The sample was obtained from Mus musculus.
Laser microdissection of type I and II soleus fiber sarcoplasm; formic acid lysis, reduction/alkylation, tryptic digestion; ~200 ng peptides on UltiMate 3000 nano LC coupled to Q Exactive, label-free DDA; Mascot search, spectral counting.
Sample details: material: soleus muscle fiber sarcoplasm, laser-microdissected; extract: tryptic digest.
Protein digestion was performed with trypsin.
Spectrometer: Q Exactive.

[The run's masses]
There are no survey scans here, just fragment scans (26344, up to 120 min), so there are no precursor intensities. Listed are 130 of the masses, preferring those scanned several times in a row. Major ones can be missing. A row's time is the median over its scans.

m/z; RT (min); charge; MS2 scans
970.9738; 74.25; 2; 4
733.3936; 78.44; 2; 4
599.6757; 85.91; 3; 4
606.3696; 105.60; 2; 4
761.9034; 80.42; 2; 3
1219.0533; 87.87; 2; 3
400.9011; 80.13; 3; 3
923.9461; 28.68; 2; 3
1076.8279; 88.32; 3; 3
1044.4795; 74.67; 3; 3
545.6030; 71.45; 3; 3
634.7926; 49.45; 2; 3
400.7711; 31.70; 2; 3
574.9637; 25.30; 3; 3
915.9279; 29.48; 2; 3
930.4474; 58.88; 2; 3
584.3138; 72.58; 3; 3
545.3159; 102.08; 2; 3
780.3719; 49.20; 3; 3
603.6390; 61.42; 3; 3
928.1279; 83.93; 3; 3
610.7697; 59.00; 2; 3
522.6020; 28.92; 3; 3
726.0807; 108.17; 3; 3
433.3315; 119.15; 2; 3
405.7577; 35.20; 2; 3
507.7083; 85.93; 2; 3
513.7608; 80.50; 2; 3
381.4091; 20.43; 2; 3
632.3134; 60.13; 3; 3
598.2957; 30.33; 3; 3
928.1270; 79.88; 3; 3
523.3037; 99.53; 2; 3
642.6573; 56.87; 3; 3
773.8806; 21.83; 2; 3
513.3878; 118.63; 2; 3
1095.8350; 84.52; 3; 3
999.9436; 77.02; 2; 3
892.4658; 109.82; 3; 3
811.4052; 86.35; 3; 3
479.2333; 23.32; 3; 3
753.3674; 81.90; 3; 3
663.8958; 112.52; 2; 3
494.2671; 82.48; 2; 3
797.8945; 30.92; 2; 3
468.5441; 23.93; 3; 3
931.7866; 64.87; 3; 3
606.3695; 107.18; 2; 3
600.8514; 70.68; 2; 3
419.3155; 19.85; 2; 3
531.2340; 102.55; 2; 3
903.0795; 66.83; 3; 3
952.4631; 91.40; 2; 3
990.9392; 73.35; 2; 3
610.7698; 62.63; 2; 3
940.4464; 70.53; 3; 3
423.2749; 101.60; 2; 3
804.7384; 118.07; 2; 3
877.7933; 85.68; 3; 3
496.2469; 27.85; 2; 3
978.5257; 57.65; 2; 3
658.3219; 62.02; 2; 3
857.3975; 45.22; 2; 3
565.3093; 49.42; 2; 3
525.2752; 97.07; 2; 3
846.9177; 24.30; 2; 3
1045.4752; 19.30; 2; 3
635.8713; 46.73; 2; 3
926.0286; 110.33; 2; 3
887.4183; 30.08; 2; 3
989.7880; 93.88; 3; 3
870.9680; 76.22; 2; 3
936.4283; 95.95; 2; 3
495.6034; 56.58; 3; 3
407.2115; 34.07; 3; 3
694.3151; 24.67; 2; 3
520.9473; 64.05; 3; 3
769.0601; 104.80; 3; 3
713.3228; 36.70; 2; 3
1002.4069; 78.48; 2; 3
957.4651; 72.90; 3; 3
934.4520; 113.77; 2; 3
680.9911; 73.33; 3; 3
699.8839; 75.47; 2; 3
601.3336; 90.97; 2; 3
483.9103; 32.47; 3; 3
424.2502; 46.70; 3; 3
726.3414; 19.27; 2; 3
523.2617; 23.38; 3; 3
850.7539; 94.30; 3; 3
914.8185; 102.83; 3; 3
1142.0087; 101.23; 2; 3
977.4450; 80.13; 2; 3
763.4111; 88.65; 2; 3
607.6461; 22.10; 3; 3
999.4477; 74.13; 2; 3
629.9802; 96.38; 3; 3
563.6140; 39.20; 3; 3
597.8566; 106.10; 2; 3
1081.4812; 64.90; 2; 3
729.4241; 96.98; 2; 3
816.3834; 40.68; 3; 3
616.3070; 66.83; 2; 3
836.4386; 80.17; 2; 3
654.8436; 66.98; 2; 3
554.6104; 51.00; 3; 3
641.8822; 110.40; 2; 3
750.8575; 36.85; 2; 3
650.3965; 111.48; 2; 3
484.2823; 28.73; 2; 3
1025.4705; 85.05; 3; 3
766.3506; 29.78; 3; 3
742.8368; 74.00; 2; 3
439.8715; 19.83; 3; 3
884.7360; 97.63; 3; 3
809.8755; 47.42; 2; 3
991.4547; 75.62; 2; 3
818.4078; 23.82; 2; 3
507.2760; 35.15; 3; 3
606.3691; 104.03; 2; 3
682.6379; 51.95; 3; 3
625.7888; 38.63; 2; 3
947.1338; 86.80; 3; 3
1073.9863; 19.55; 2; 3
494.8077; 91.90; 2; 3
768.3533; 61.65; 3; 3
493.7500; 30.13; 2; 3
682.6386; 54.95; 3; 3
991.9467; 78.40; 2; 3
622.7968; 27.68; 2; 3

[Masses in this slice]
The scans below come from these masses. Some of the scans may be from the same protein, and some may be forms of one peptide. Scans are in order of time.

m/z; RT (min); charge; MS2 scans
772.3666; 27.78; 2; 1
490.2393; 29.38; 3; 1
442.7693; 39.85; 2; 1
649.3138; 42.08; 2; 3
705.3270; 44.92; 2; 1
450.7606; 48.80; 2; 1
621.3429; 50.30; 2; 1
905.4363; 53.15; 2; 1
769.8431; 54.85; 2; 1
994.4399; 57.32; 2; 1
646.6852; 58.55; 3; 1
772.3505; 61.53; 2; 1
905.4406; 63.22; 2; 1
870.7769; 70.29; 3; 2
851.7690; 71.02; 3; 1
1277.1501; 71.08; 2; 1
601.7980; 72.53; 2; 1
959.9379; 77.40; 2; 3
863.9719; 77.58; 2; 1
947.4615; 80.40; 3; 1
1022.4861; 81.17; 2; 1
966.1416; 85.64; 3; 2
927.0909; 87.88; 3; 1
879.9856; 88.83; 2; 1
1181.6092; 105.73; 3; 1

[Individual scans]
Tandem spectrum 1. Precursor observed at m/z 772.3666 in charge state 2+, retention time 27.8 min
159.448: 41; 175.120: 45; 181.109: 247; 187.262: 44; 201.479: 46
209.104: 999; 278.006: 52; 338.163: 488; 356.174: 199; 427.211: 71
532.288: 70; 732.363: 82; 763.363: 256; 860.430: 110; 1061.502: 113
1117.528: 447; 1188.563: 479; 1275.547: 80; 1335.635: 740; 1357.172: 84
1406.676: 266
Peptide call: HAFAGAEQAETAANR
ID confidence: 99%
Source protein: Alpha-actinin-2 (Actn2, Q9JI91) (or a close relative)
Labelled peaks:
y1: 175.120
y5: 532.288
y7: 732.363
y8: 860.430
y11: 1117.528
y12: 1188.563
y13: 1335.635
y14: 1406.676
b2: 209.104
b3: 356.174
b4: 427.211
b3-H2O: 338.163
a2: 181.109
precursor-H2O++: 763.363

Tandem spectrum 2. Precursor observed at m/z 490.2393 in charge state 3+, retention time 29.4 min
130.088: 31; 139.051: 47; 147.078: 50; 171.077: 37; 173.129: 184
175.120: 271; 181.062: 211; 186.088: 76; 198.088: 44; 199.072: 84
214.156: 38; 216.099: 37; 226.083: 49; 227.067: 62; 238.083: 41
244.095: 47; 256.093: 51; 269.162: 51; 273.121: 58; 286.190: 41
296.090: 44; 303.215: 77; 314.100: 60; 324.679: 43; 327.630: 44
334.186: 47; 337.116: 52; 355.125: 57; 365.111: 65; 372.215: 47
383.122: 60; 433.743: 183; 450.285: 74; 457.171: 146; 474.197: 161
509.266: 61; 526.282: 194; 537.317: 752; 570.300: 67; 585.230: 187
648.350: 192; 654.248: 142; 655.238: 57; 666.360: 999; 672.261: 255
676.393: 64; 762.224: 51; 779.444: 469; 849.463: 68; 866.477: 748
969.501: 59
Peptide call: QDSSGQSLESFKR
ID confidence: 99%
Source protein: Myosin-binding protein C, fast-type (Mybpc2, Q5XKE0)
Labelled peaks:
y1: 175.120
y2: 303.215
y3: 450.285
y4: 537.317
y4++: 269.162
y5: 666.360
y6: 779.444
y7: 866.477
y7++: 433.743
y9++: 526.282
b2: 244.095
y2-NH3: 286.190
y5-H2O: 648.350
y5-H2O++: 324.679
b2-H2O: 226.083
b2-NH3: 227.067
b3-NH3: 314.100
b5-H2O: 457.171
b6-H2O: 585.230
b7-H2O: 672.261
a2: 216.099
int. GQ: 186.088
int. SGQ: 273.121

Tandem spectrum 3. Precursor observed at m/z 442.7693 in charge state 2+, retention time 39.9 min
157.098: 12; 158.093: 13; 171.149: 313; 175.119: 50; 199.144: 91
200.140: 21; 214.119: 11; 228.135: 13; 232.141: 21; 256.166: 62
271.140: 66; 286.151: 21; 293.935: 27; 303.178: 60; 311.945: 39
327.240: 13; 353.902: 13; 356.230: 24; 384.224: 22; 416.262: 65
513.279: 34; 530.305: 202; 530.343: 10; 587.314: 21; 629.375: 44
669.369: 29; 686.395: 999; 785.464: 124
Peptide call: VVGVNIAGR
ID confidence: 99%
Source protein: Myosin-binding protein C, fast-type (Mybpc2, Q5XKE0)
Labelled peaks:
y1: 175.119
y2: 232.141
y3: 303.178
y4: 416.262
y5: 530.305
y6: 629.375
y7: 686.395
y8: 785.464
b2: 199.144
b3: 256.166
y1-NH3: 158.093
y3-NH3: 286.151
y5-NH3: 513.279
y7-NH3: 669.369
a2: 171.149
int. VG: 157.098
int. NI-CO: 200.140
int. VN: 214.119
int. NI: 228.135
int. GVN: 271.140
int. GVNI: 384.224

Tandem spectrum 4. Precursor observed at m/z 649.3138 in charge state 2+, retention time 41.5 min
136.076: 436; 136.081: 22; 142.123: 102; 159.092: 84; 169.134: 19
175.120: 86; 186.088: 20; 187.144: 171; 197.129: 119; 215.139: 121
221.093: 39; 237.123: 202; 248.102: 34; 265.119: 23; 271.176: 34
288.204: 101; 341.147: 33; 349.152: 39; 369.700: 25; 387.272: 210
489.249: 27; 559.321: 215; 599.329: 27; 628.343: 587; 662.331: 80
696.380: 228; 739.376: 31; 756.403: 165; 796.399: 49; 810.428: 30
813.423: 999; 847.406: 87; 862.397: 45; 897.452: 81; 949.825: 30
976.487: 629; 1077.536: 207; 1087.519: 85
Peptide call: none found

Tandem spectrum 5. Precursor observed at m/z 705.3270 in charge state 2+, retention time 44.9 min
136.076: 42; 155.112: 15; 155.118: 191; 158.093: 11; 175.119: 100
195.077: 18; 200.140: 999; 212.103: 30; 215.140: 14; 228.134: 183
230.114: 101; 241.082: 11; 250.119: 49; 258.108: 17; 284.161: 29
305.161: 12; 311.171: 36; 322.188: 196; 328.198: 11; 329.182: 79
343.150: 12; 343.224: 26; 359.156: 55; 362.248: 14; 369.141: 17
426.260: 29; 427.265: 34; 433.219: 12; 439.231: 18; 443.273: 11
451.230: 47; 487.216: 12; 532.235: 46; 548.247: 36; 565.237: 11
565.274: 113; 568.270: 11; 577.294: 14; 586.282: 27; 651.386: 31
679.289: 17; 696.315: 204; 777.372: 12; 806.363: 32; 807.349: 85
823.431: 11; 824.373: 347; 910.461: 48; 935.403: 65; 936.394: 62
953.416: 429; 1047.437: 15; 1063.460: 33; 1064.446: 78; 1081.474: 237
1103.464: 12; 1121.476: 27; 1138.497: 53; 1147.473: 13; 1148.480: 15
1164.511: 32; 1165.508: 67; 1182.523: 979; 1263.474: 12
Peptide call: [+57.0215]-GITQEQMNEFR
ID confidence: 70%
Other contenders: none of these [30%]
Source protein: Alpha-actinin-2 (Actn2, Q9JI91), if the peptide is right
Labelled peaks:
y1: 175.119
y2: 322.188
y3: 451.230
y4: 565.274
y5: 696.315
y6: 824.373
y7: 953.416
y8: 1081.474
y9: 1182.523
b2: 228.134
b3: 329.182
b5: 586.282
y1-NH3: 158.093
y2-NH3: 305.161
y3-H2O: 433.219
y4-NH3: 548.247
y5-NH3: 679.289
y6-H2O: 806.363
y6-NH3: 807.349
y7-H2O: 935.403
y7-NH3: 936.394
y8-H2O: 1063.460
y8-NH3: 1064.446
y8-H2O++: 532.235
y9-H2O: 1164.511
b3-H2O: 311.171
b4-H2O: 439.231
b5-H2O: 568.270
a2: 200.140
int. TQ-H2O: 212.103
int. IT: 215.140
int. TQ: 230.114
int. QE: 258.108
int. TQE: 359.156
int. TQEQ: 487.216

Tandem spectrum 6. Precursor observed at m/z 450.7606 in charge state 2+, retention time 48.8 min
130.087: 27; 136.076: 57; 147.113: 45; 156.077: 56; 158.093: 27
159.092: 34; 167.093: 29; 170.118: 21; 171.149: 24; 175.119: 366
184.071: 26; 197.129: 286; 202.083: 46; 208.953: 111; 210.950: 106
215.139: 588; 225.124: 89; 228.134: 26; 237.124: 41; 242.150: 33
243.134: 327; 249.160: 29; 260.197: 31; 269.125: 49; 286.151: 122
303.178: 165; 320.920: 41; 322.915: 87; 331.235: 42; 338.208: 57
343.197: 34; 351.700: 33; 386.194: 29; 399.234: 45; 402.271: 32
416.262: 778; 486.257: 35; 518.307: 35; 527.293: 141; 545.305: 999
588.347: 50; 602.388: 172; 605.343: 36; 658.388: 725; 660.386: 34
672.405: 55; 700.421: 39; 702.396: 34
Peptide call: ELLELQR
ID confidence: 98%
Source protein: Synemin (Synm, Q70IV5)
Labelled peaks:
y1: 175.119
y2: 303.178
y3: 416.262
y4: 545.305
y5: 658.388
b2: 243.134
y1-NH3: 158.093
y2-NH3: 286.151
y3-NH3: 399.234
y4-H2O: 527.293
b2-H2O: 225.124
b3-H2O: 338.208
a2: 215.139
int. LQ: 242.150

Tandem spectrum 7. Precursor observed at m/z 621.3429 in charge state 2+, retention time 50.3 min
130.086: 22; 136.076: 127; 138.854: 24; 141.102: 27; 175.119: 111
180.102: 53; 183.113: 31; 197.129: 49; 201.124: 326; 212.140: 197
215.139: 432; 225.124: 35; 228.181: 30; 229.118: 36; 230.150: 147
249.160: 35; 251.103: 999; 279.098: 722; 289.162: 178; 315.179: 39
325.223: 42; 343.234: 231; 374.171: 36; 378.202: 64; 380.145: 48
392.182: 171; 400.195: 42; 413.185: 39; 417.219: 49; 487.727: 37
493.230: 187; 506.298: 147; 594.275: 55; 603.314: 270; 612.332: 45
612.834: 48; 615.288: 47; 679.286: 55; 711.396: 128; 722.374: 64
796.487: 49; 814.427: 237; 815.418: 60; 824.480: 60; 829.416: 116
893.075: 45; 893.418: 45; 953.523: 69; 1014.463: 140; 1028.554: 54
Peptide call: [+57.0215]-RTIPWLENR
ID confidence: 80%
Other contenders: none of these [20%]
Source protein: Alpha-actinin-2 (Actn2, Q9JI91) (or a close relative), if the peptide is right
Labelled peaks:
y1: 175.119
y2: 289.162
y6: 814.427
y8: 1028.554
b2: 315.179
b5: 711.396
b6: 824.480
b7: 953.523
y3-H2O: 400.195
a6: 796.487
precursor-H2O++: 612.332
precursor-NH3++: 612.834

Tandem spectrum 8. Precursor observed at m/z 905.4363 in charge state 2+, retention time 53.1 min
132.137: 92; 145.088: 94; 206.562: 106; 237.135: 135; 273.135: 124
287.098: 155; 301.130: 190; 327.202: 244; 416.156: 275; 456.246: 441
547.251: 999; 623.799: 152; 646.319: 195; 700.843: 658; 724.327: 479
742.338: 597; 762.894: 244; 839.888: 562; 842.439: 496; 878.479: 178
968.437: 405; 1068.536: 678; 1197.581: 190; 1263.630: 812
Peptide call: [+57.0215]-GGDPTKEPEPVVHYDI
ID confidence: 70%
Other contenders: none of these [30%]
Source protein: NADH dehydrogenase [ubiquinone] 1 beta subcomplex subunit 8, mitochondrial (Ndufb8, Q9D6J5), if the peptide is right
Labelled peaks:
y4: 547.251
y5: 646.319
y7: 842.439
y9: 1068.536
y10: 1197.581
b3: 287.098
b7: 742.338
b9: 968.437
b12: 1263.630
b13++: 700.843
b15++: 839.888
b7-H2O: 724.327
b12-NH3++: 623.799
int. VH: 237.135
int. HY-CO: 273.135
int. HY: 301.130
int. PTK: 327.202
int. HYD: 416.156
int. PTKE: 456.246

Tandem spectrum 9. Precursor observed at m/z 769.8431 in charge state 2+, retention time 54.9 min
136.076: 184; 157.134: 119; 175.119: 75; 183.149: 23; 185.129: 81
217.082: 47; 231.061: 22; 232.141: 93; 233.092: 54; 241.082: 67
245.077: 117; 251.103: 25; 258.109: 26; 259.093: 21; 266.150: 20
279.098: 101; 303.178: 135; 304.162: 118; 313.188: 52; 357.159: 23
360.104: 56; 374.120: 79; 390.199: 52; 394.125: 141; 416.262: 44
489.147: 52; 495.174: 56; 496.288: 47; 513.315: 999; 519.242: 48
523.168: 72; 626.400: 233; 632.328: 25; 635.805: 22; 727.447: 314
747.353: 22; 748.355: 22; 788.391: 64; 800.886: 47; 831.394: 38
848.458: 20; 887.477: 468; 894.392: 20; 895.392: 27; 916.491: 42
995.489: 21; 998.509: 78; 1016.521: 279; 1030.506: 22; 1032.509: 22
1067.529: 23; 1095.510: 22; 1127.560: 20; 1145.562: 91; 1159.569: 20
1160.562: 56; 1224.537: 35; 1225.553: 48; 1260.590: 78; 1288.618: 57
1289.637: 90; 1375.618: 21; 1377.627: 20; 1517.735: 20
Peptide call: YDDEEC[+57.0215]TLPIAGR
ID confidence: 99%
Source protein: Fibrillin-1 (Fbn1, Q61554)
Labelled peaks:
y1: 175.119
y2: 232.141
y3: 303.178
y4: 416.262
y5: 513.315
y6: 626.400
y7: 727.447
y8: 887.477
y9: 1016.521
y10: 1145.562
y11: 1260.590
y12: 1375.618
b2: 279.098
b3: 394.125
b4: 523.168
y5-NH3: 496.288
y9-H2O: 998.509
y10-H2O: 1127.560
a2: 251.103
a4: 495.174
int. IA-CO: 157.134
int. IA: 185.129
int. DE-CO: 217.082
int. DD: 231.061
int. EE-H2O: 241.082
int. DE: 245.077
int. EE: 259.093
int. DDE: 360.104
int. DEE: 374.120
int. DDEE: 489.147
immonium Y: 136.076

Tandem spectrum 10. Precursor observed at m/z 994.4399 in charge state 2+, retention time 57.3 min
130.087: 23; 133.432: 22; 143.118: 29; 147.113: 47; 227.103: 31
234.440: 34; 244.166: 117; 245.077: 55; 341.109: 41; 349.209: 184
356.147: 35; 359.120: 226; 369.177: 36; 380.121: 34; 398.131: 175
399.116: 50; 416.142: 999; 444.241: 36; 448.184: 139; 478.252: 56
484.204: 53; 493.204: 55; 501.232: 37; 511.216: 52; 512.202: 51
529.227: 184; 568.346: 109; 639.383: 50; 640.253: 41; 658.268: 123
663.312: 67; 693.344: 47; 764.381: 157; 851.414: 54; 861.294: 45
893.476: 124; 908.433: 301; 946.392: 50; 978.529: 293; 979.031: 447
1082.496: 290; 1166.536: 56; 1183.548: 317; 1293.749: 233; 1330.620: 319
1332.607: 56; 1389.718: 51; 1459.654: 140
Peptide call: S[+27.9949]ENGLEFTSSGSANTETTK
ID confidence: 45%
Other contenders: [+27.9949]-SENGLEFTSSGSANTETTK [40%]; none of these [15%]
Source protein: Non-selective voltage-gated ion channel VDAC1 (Vdac1, Q60932)
Labelled peaks, taking the likeliest candidate:
y1: 147.113
y3: 349.209
y4: 478.252
y6: 693.344
y7: 764.381
y8: 851.414
y9: 908.433
y11: 1082.496
y12: 1183.548
y13: 1330.620
y14: 1459.654
b2: 245.077
b3: 359.120
b4: 416.142
b5: 529.227
b6: 658.268
y1-NH3: 130.087
b3-H2O: 341.109
b4-H2O: 398.131
b4-NH3: 399.116
b5-H2O: 511.216
b5-NH3: 512.202
b6-H2O: 640.253
a5: 501.232

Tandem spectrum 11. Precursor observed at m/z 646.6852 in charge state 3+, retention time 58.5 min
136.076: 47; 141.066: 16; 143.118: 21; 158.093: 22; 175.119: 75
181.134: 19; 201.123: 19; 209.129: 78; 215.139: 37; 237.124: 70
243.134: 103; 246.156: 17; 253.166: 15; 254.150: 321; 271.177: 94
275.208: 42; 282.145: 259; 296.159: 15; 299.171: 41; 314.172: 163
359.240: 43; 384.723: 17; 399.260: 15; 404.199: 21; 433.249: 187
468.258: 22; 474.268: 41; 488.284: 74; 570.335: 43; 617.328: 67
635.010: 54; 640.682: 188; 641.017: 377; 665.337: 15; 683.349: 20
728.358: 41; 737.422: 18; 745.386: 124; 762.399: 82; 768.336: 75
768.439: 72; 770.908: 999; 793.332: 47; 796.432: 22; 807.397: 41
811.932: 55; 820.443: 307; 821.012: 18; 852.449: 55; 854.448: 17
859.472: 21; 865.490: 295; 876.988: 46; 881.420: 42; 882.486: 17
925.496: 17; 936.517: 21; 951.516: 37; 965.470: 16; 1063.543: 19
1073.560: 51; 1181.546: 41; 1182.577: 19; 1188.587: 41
Peptide call: [+57.0215]-QLVPVRDQSLQEELAR
ID confidence: 90%
Source protein: Alpha-actinin-2 (Actn2, Q9JI91)
Labelled peaks:
y1: 175.119
y2: 246.156
y3: 359.240
y4: 488.284
y5: 617.328
y6: 745.386
y9: 1073.560
y10: 1188.587
y13++: 770.908
y14++: 820.443
y15++: 876.988
b2: 299.171
b7: 865.490
b7++: 433.249
y6-NH3: 728.358
y13-NH3++: 762.399
y14-NH3++: 811.932
b2-NH3: 282.145
a1: 158.093
a2: 271.177
precursor-H2O+++: 640.682
precursor-NH3+++: 641.017
int. SL: 201.123
int. EL-CO: 215.139
int. EL: 243.134
int. ELA-H2O: 296.159
int. ELA: 314.172
int. PVRD: 468.258
int. PVRDQS: 683.349

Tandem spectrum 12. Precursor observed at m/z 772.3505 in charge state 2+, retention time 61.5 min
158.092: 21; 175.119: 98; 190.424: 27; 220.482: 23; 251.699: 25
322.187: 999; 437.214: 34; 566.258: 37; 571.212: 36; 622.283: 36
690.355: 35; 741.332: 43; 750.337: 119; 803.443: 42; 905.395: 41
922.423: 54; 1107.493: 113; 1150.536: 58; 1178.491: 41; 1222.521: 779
Peptide call: AGTQIENIEEDFR + a sodium ion in place of a proton (+21.982 Da) (site open)
ID confidence: 40%
Other contenders: none of these [60%]
Source protein: Alpha-actinin-2 (Actn2, Q9JI91) (or a close relative), if the peptide is right
Labelled peaks:
y1: 175.119
y2: 322.187
y3: 437.214
y4: 566.258
y7: 922.423
b6: 622.283
b10: 1107.493
b11: 1222.521
y1-NH3: 158.092
y7-NH3: 905.395

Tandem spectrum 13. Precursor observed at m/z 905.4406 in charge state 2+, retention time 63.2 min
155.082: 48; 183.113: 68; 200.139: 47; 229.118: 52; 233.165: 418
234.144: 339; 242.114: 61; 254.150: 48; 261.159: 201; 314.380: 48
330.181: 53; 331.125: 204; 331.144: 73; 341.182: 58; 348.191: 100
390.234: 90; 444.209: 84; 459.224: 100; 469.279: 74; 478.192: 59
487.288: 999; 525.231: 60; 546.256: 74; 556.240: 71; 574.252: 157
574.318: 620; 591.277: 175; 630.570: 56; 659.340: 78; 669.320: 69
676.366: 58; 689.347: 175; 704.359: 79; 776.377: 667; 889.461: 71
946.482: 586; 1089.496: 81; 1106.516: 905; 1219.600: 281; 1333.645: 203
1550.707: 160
Peptide call: IFSENIC[+57.0215]GLSDSPGVSK
ID confidence: 99%
Source protein: Myosin-binding protein C, fast-type (Mybpc2, Q5XKE0)
Labelled peaks:
y2: 234.144
y4: 390.234
y5: 487.288
y6: 574.318
y7: 689.347
y8: 776.377
y9: 889.461
y10: 946.482
y11: 1106.516
y12: 1219.600
y13: 1333.645
b2: 261.159
b3: 348.191
b5: 591.277
b6: 704.359
y5-H2O: 469.279
y11-NH3: 1089.496
b3-H2O: 330.181
b4-H2O: 459.224
b5-NH3: 574.252
a2: 233.165
a6: 676.366
int. PG: 155.082
int. SPG: 242.114
int. PGV: 254.150
int. SEN: 331.125
int. IC[+57.0215]G: 331.144
int. SPGV: 341.182
int. SENI: 444.209
int. FSEN: 478.192

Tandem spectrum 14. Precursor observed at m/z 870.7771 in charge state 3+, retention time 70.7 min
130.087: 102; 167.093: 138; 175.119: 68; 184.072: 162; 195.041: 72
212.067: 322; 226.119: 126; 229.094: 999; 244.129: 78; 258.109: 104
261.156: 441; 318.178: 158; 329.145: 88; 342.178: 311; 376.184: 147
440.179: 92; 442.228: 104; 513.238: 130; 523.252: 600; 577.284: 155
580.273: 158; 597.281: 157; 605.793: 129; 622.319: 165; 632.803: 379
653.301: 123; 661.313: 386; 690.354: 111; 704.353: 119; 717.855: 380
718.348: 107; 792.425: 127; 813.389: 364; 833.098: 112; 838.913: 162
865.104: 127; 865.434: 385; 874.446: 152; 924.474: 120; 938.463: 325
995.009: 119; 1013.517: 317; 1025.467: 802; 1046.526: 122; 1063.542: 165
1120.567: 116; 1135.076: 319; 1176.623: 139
Peptide call: NNIDKLEGDH[+57.0215]QLIQEALVFDNK
ID confidence: 55%
Other contenders: NNIDKLE[+57.0215]GDHQLIQEALVFDNK [10%]; NNIDKLEGD[+57.0215]HQLIQEALVFDNK [10%]; none of these [25%]
Source protein: Alpha-actinin-2 (Actn2, Q9JI91), if the peptide is right
Labelled peaks, taking the likeliest candidate:
y2: 261.156
y3: 376.184
y4: 523.252
y5: 622.319
y9: 1063.542
y10: 1176.623
y17++: 1013.517
y19++: 1135.076
b2: 229.094
b3: 342.178
b10++: 597.281
b11++: 661.313
b12++: 717.855
b16++: 938.463
b17++: 995.009
y1-NH3: 130.087
y2-NH3: 244.129
y9-NH3: 1046.526
b2-NH3: 212.067
b4-NH3: 440.179
precursor-NH3+++: 865.104
int. QE: 258.109
int. QEA: 329.145
int. IQEA: 442.228
precursor-NH3+++ M+1: 865.434

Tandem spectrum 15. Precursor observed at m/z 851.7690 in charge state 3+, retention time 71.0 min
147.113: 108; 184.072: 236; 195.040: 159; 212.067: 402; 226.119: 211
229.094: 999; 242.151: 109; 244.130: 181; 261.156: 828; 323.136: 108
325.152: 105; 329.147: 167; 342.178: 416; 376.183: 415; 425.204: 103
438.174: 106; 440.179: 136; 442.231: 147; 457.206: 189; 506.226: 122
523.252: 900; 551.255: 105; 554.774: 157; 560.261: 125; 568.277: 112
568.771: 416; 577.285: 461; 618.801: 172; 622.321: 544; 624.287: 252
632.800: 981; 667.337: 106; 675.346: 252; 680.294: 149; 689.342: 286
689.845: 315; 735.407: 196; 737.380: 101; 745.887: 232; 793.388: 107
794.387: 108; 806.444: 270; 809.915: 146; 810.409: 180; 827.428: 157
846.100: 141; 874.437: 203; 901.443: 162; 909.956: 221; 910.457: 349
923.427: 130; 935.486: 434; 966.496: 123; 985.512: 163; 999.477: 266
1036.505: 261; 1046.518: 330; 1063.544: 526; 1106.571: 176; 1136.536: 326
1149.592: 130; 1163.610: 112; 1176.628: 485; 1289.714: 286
Peptide call: NNIDKLEGDHQLIQEALVFDNK
ID confidence: 99%
Source protein: Alpha-actinin-2 (Actn2, Q9JI91)
Labelled peaks:
y1: 147.113
y2: 261.156
y3: 376.183
y4: 523.252
y5: 622.321
y6: 735.407
y7: 806.444
y8: 935.486
y9: 1063.544
y10: 1176.628
y11: 1289.714
y19++: 1106.571
b2: 229.094
b3: 342.178
b4: 457.206
b7: 827.428
b9: 999.477
b10: 1136.536
b10++: 568.771
b11++: 632.800
b12++: 689.342
b13++: 745.887
b14++: 809.915
b15++: 874.437
b16++: 909.956
b17++: 966.496
y2-NH3: 244.130
y4-NH3: 506.226
y9-NH3: 1046.518
b2-NH3: 212.067
b3-NH3: 325.152
b4-NH3: 440.179
b5-NH3: 568.277
b7-NH3: 810.409
b10-NH3++: 560.261
b11-NH3++: 624.287
b16-NH3++: 901.443
precursor-NH3+++: 846.100
int. QL: 242.151
int. QEA: 329.147
int. GDHQ: 438.174
int. IQEA: 442.231
b12++ M+1: 689.845
b16++ M+1: 910.457

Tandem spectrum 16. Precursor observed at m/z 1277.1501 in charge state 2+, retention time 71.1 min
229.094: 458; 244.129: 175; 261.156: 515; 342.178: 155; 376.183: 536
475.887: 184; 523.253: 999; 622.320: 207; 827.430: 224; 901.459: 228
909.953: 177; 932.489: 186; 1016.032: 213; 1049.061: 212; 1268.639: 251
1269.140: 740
The same neutral mass as scan 15, in a different charge state and at about the same time. Recurring here: scan 15's b2, b3, b7, b16++, y2, y3, y4 and y5.
Peptide call: NNIDKLEGDHQLIQEALVFDNK
ID confidence: 90%
Source protein: Alpha-actinin-2 (Actn2, Q9JI91)
Labelled peaks:
y2: 261.156
y3: 376.183
y4: 523.253
y5: 622.320
y18++: 1049.061
b2: 229.094
b3: 342.178
b7: 827.430
b16++: 909.953
b18++: 1016.032
y2-NH3: 244.129
precursor-NH3++: 1268.639
precursor-NH3++ M+1: 1269.140

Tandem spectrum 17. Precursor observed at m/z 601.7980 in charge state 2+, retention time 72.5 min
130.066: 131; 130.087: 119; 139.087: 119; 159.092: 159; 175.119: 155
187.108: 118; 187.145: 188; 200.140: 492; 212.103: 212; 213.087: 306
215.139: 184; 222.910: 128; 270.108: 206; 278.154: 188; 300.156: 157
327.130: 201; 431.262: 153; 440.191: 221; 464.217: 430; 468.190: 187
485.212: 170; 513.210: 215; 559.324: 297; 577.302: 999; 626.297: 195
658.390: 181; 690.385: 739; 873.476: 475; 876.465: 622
Peptide call: [+57.0215]-GPDWILGEMK
ID confidence: 75%
Other contenders: none of these [25%]
Source protein: NADH dehydrogenase [ubiquinone] flavoprotein 1, mitochondrial (Ndufv1, Q91YT0), if the peptide is right
Labelled peaks:
y2: 278.154
y4: 464.217
y5: 577.302
y6: 690.385
y7: 876.465
b2: 212.103
b3: 327.130
b4: 513.210
b5: 626.297
y1-NH3: 130.087
a4: 485.212
int. PD: 213.087
int. LGE: 300.156
immonium W: 159.092

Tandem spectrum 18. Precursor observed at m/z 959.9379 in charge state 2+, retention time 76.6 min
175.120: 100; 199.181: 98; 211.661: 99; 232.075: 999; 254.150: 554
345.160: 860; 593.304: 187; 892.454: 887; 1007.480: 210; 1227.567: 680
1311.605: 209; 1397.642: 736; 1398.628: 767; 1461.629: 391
Peptide call: AC[+57.0215]LISM[+15.9949]GYDLGEAEFAR
ID confidence: 99%
Source protein: Alpha-actinin-2 (Actn2, Q9JI91)
Labelled peaks:
y1: 175.120
y5: 593.304
y8: 892.454
y9: 1007.480
y11: 1227.567
y13: 1461.629
b2: 232.075
b3: 345.160
y13-CH4SO: 1397.642

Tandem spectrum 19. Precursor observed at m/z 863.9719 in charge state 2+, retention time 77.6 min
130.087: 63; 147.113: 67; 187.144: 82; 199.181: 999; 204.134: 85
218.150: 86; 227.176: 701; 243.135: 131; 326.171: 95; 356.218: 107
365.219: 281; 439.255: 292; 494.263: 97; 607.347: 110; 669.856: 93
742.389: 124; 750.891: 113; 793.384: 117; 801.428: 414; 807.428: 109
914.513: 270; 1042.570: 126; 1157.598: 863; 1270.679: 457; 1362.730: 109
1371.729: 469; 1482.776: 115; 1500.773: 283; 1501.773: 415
Peptide call: LLETIDQLH[+57.0215]LEFAK
ID confidence: 90%
Source protein: Alpha-actinin-2 (Actn2, Q9JI91)
Labelled peaks:
y1: 147.113
y2: 218.150
y3: 365.219
y4: 494.263
y5: 607.347
y6: 801.428
y7: 914.513
y8: 1042.570
y9: 1157.598
y10: 1270.679
y11: 1371.729
y12: 1500.773
y12++: 750.891
y13++: 807.428
b2: 227.176
b3: 356.218
b11: 1362.730
y1-NH3: 130.087
b4-H2O: 439.255
a2: 199.181
int. LE: 243.135
y12 M+1: 1501.773

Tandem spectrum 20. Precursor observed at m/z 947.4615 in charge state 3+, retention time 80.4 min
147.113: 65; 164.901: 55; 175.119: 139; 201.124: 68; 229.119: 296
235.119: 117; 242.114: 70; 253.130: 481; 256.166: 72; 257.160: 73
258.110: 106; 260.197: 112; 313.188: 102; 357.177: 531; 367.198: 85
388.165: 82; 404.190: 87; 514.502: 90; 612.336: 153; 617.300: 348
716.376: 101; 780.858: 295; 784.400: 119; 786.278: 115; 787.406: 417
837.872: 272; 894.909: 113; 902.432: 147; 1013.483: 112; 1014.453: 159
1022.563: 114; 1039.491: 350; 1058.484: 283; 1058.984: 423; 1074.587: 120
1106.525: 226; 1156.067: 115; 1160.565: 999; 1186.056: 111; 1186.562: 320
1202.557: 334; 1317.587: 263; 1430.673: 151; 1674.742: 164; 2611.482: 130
Peptide call: VEQIAAIAQELN[+0.9840]ELDYHDAVNVNDR
ID confidence: 90%
Source protein: Alpha-actinin-2 (Actn2, Q9JI91)
Labelled peaks:
y1: 175.119
y3: 404.190
y5: 617.300
y6: 716.376
y7: 787.406
y8: 902.432
y9: 1039.491
y10: 1202.557
y11: 1317.587
y12: 1430.673
y14: 1674.742
y14++: 837.872
y18++: 1058.484
y21++: 1186.056
b2: 229.119
b3: 357.177
b6: 612.336
y17-NH3++: 1014.453
b21-H2O++: 1160.565
a2: 201.124
int. IAA: 256.166
int. EQ: 258.110
int. QIA: 313.188
y18++ M+1: 1058.984

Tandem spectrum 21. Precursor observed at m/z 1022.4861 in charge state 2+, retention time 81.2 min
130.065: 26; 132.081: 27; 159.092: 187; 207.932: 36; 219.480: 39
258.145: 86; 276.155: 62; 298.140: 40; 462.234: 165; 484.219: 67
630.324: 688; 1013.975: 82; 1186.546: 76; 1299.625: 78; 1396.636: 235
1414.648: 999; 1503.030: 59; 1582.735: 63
Peptide call: EEEWDRDLLLDPAWEK
ID confidence: 90%
Source protein: Alpha-actinin-2 (Actn2, Q9JI91)
Labelled peaks:
y2: 276.155
y3: 462.234
y5: 630.324
b9: 1186.546
b10: 1299.625
b11: 1414.648
b13: 1582.735
y2-H2O: 258.145
b11-H2O: 1396.636
precursor-NH3++: 1013.975
int. PAWE: 484.219
immonium W: 159.092

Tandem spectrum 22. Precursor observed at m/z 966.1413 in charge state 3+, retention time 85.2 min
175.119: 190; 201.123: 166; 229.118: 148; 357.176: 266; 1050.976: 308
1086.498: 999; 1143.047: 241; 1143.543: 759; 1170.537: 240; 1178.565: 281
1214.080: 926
Peptide call: no reliable match

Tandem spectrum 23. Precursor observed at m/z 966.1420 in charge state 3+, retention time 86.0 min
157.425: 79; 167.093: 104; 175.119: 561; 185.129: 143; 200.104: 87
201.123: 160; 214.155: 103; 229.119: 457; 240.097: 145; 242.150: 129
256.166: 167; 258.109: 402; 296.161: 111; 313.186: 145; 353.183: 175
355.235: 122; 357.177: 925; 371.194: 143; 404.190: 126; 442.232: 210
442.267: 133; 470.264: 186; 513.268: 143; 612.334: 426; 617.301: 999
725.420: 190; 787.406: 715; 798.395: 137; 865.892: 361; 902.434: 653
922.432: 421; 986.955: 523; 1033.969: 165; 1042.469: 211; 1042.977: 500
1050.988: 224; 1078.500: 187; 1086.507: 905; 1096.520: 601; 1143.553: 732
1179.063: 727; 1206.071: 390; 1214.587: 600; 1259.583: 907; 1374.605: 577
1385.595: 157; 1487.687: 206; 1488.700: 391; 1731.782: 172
Against scan 20, the neutral mass is about 56.04 Da heavier. The peaks in common include that scan's b2, b3, b6, y1, y3, y5, y7 and y8. Moved by the same mass, divided by the ion's charge: scan 20's y14++ to 865.892, y18++ to 1086.507.
Peptide call: VEQIAAIAQELNELDYH[+57.0215]DAVNVNDR
ID confidence: 90%
Source protein: Alpha-actinin-2 (Actn2, Q9JI91)
Labelled peaks:
y1: 175.119
y3: 404.190
y5: 617.301
y7: 787.406
y8: 902.434
y9: 1096.520
y10: 1259.583
y11: 1374.605
y12: 1487.687
y14++: 865.892
y15++: 922.432
y16++: 986.955
y17++: 1050.988
y18++: 1086.507
b2: 229.119
b3: 357.177
b4: 470.264
b6: 612.334
b7: 725.420
y9-H2O: 1078.500
y17-NH3++: 1042.469
a2: 201.123
a4: 442.267
int. IA: 185.129
int. AQ: 200.104
int. QI-CO: 214.155
int. EQ-H2O: 240.097
int. QI: 242.150
int. IAA: 256.166
int. EQ: 258.109
int. QIA: 313.186
int. EQI-H2O: 353.183
int. EQI: 371.194
int. EQIA: 442.232
y17-NH3++ M+1: 1042.977

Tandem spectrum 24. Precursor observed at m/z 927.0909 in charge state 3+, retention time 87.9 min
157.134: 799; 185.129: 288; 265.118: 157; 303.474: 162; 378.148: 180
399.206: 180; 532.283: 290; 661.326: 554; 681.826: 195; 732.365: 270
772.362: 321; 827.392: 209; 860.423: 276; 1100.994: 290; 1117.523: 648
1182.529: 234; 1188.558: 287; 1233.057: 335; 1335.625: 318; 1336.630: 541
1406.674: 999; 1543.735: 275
Compared with scan 1, this peptide measures about 1235.53 Da heavier. Shared peaks include scan 1's y5, y7, y8, y11, y12, y13 and y14.
Peptide call: AIMTYVSC[+57.0215]FYHAFAGAEQAETAANR
ID confidence: 90%
Source protein: Alpha-actinin-2 (Actn2, Q9JI91) (or a close relative)
Labelled peaks:
y5: 532.283
y6: 661.326
y7: 732.365
y8: 860.423
y11: 1117.523
y12: 1188.558
y13: 1335.625
y14: 1406.674
y15: 1543.735
y15++: 772.362
b2: 185.129
b4-H2O: 399.206
a2: 157.134
int. TY: 265.118

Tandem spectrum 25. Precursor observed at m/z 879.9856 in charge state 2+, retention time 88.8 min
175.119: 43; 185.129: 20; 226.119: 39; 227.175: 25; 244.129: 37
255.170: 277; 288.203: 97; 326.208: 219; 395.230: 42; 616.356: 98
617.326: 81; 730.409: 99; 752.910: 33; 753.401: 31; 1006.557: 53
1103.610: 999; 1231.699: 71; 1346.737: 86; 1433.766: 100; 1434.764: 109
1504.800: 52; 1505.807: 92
Peptide call: [+27.9949]-ILASDKPYILAEELR
ID confidence: 85%
Other contenders: none of these [15%]
Source protein: Alpha-actinin-2 (Actn2, Q9JI91)
Labelled peaks:
y1: 175.119
y2: 288.203
y5: 617.326
y6: 730.409
y8: 1006.557
y9: 1103.610
y10: 1231.699
y10++: 616.356
y11: 1346.737
y12: 1433.766
y13: 1504.800
y13++: 752.910
b2: 255.170
b3: 326.208
b4-H2O: 395.230
a2: 227.175
int. LA: 185.129
int. DK: 244.129
y12 M+1: 1434.764
y13 M+1: 1505.807

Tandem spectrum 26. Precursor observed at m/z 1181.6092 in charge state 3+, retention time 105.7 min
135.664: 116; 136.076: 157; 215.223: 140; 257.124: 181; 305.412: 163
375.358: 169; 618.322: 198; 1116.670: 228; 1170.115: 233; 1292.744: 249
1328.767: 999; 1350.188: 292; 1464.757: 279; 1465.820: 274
Peptide call: YVQQVQVSC[+57.0215]LDELEIC[+57.0215]IHPDGVIPTLTFLR
ID confidence: 60%
Other contenders: none of these [40%]
Source protein: NADH dehydrogenase [ubiquinone] iron-sulfur protein 3, mitochondrial (Ndufs3, Q9DCT2), if the peptide is right
Labelled peaks:
y10: 1116.670
y12: 1328.767
y13: 1465.820
b5: 618.322
int. QQ: 257.124
immonium Y: 136.076

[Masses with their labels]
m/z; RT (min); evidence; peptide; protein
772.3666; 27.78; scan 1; HAFAGAEQAETAANR; Actn2 (or a close relative)
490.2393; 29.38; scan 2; QDSSGQSLESFKR; Mybpc2
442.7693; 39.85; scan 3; VVGVNIAGR; Mybpc2
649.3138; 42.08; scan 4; not assigned; -
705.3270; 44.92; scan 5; [+57.0215]-GITQEQMNEFR (uncertain); Actn2, if the peptide is right
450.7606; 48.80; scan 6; ELLELQR; Synm
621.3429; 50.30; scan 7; [+57.0215]-RTIPWLENR (uncertain); Actn2 (or a close relative), if the peptide is right
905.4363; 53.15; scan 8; [+57.0215]-GGDPTKEPEPVVHYDI (uncertain); Ndufb8, if the peptide is right
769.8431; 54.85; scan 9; YDDEEC[+57.0215]TLPIAGR; Fbn1
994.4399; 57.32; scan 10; S[+27.9949]ENGLEFTSSGSANTETTK (site uncertain); Vdac1
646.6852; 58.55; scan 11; [+57.0215]-QLVPVRDQSLQEELAR; Actn2
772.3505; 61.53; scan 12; AGTQIENIEEDFR + a sodium ion in place of a proton (+21.982 Da) (site open) (only a guess); Actn2 (or a close relative), if the peptide is right
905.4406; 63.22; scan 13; IFSENIC[+57.0215]GLSDSPGVSK; Mybpc2
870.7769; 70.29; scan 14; NNIDKLEGDH[+57.0215]QLIQEALVFDNK (uncertain); Actn2, if the peptide is right
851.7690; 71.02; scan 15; NNIDKLEGDHQLIQEALVFDNK; Actn2
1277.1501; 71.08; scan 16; NNIDKLEGDHQLIQEALVFDNK; Actn2
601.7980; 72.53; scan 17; [+57.0215]-GPDWILGEMK (uncertain); Ndufv1, if the peptide is right
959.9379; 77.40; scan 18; AC[+57.0215]LISM[+15.9949]GYDLGEAEFAR; Actn2
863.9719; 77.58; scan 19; LLETIDQLH[+57.0215]LEFAK; Actn2
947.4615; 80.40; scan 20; VEQIAAIAQELN[+0.9840]ELDYHDAVNVNDR; Actn2
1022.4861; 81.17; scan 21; EEEWDRDLLLDPAWEK; Actn2
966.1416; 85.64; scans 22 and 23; VEQIAAIAQELNELDYH[+57.0215]DAVNVNDR; Actn2
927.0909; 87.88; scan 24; AIMTYVSC[+57.0215]FYHAFAGAEQAETAANR; Actn2 (or a close relative)
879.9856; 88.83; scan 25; [+27.9949]-ILASDKPYILAEELR; Actn2
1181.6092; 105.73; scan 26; YVQQVQVSC[+57.0215]LDELEIC[+57.0215]IHPDGVIPTLTFLR (uncertain); Ndufs3, if the peptide is right

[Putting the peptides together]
- Scans 1, 11, 15, 16, 18, 19, 20, 21, 23, 24 and 25: 9 peptides of Alpha-actinin-2 (Actn2, Q9JI91). These scans cover residues 23-38, 244-268, 458-482, 510-523, 616-631, 690-711, 780-796 and 837-851 of its 894 residues. 2 of the peptides could also come from a close relative. Scans 5, 7, 12 and 14 may belong here too.
- Scans 2, 3 and 13: 3 peptides of Myosin-binding protein C, fast-type (Mybpc2, Q5XKE0). These scans cover residues 154-166, 806-814 and 1001-1017 of its 1136 residues.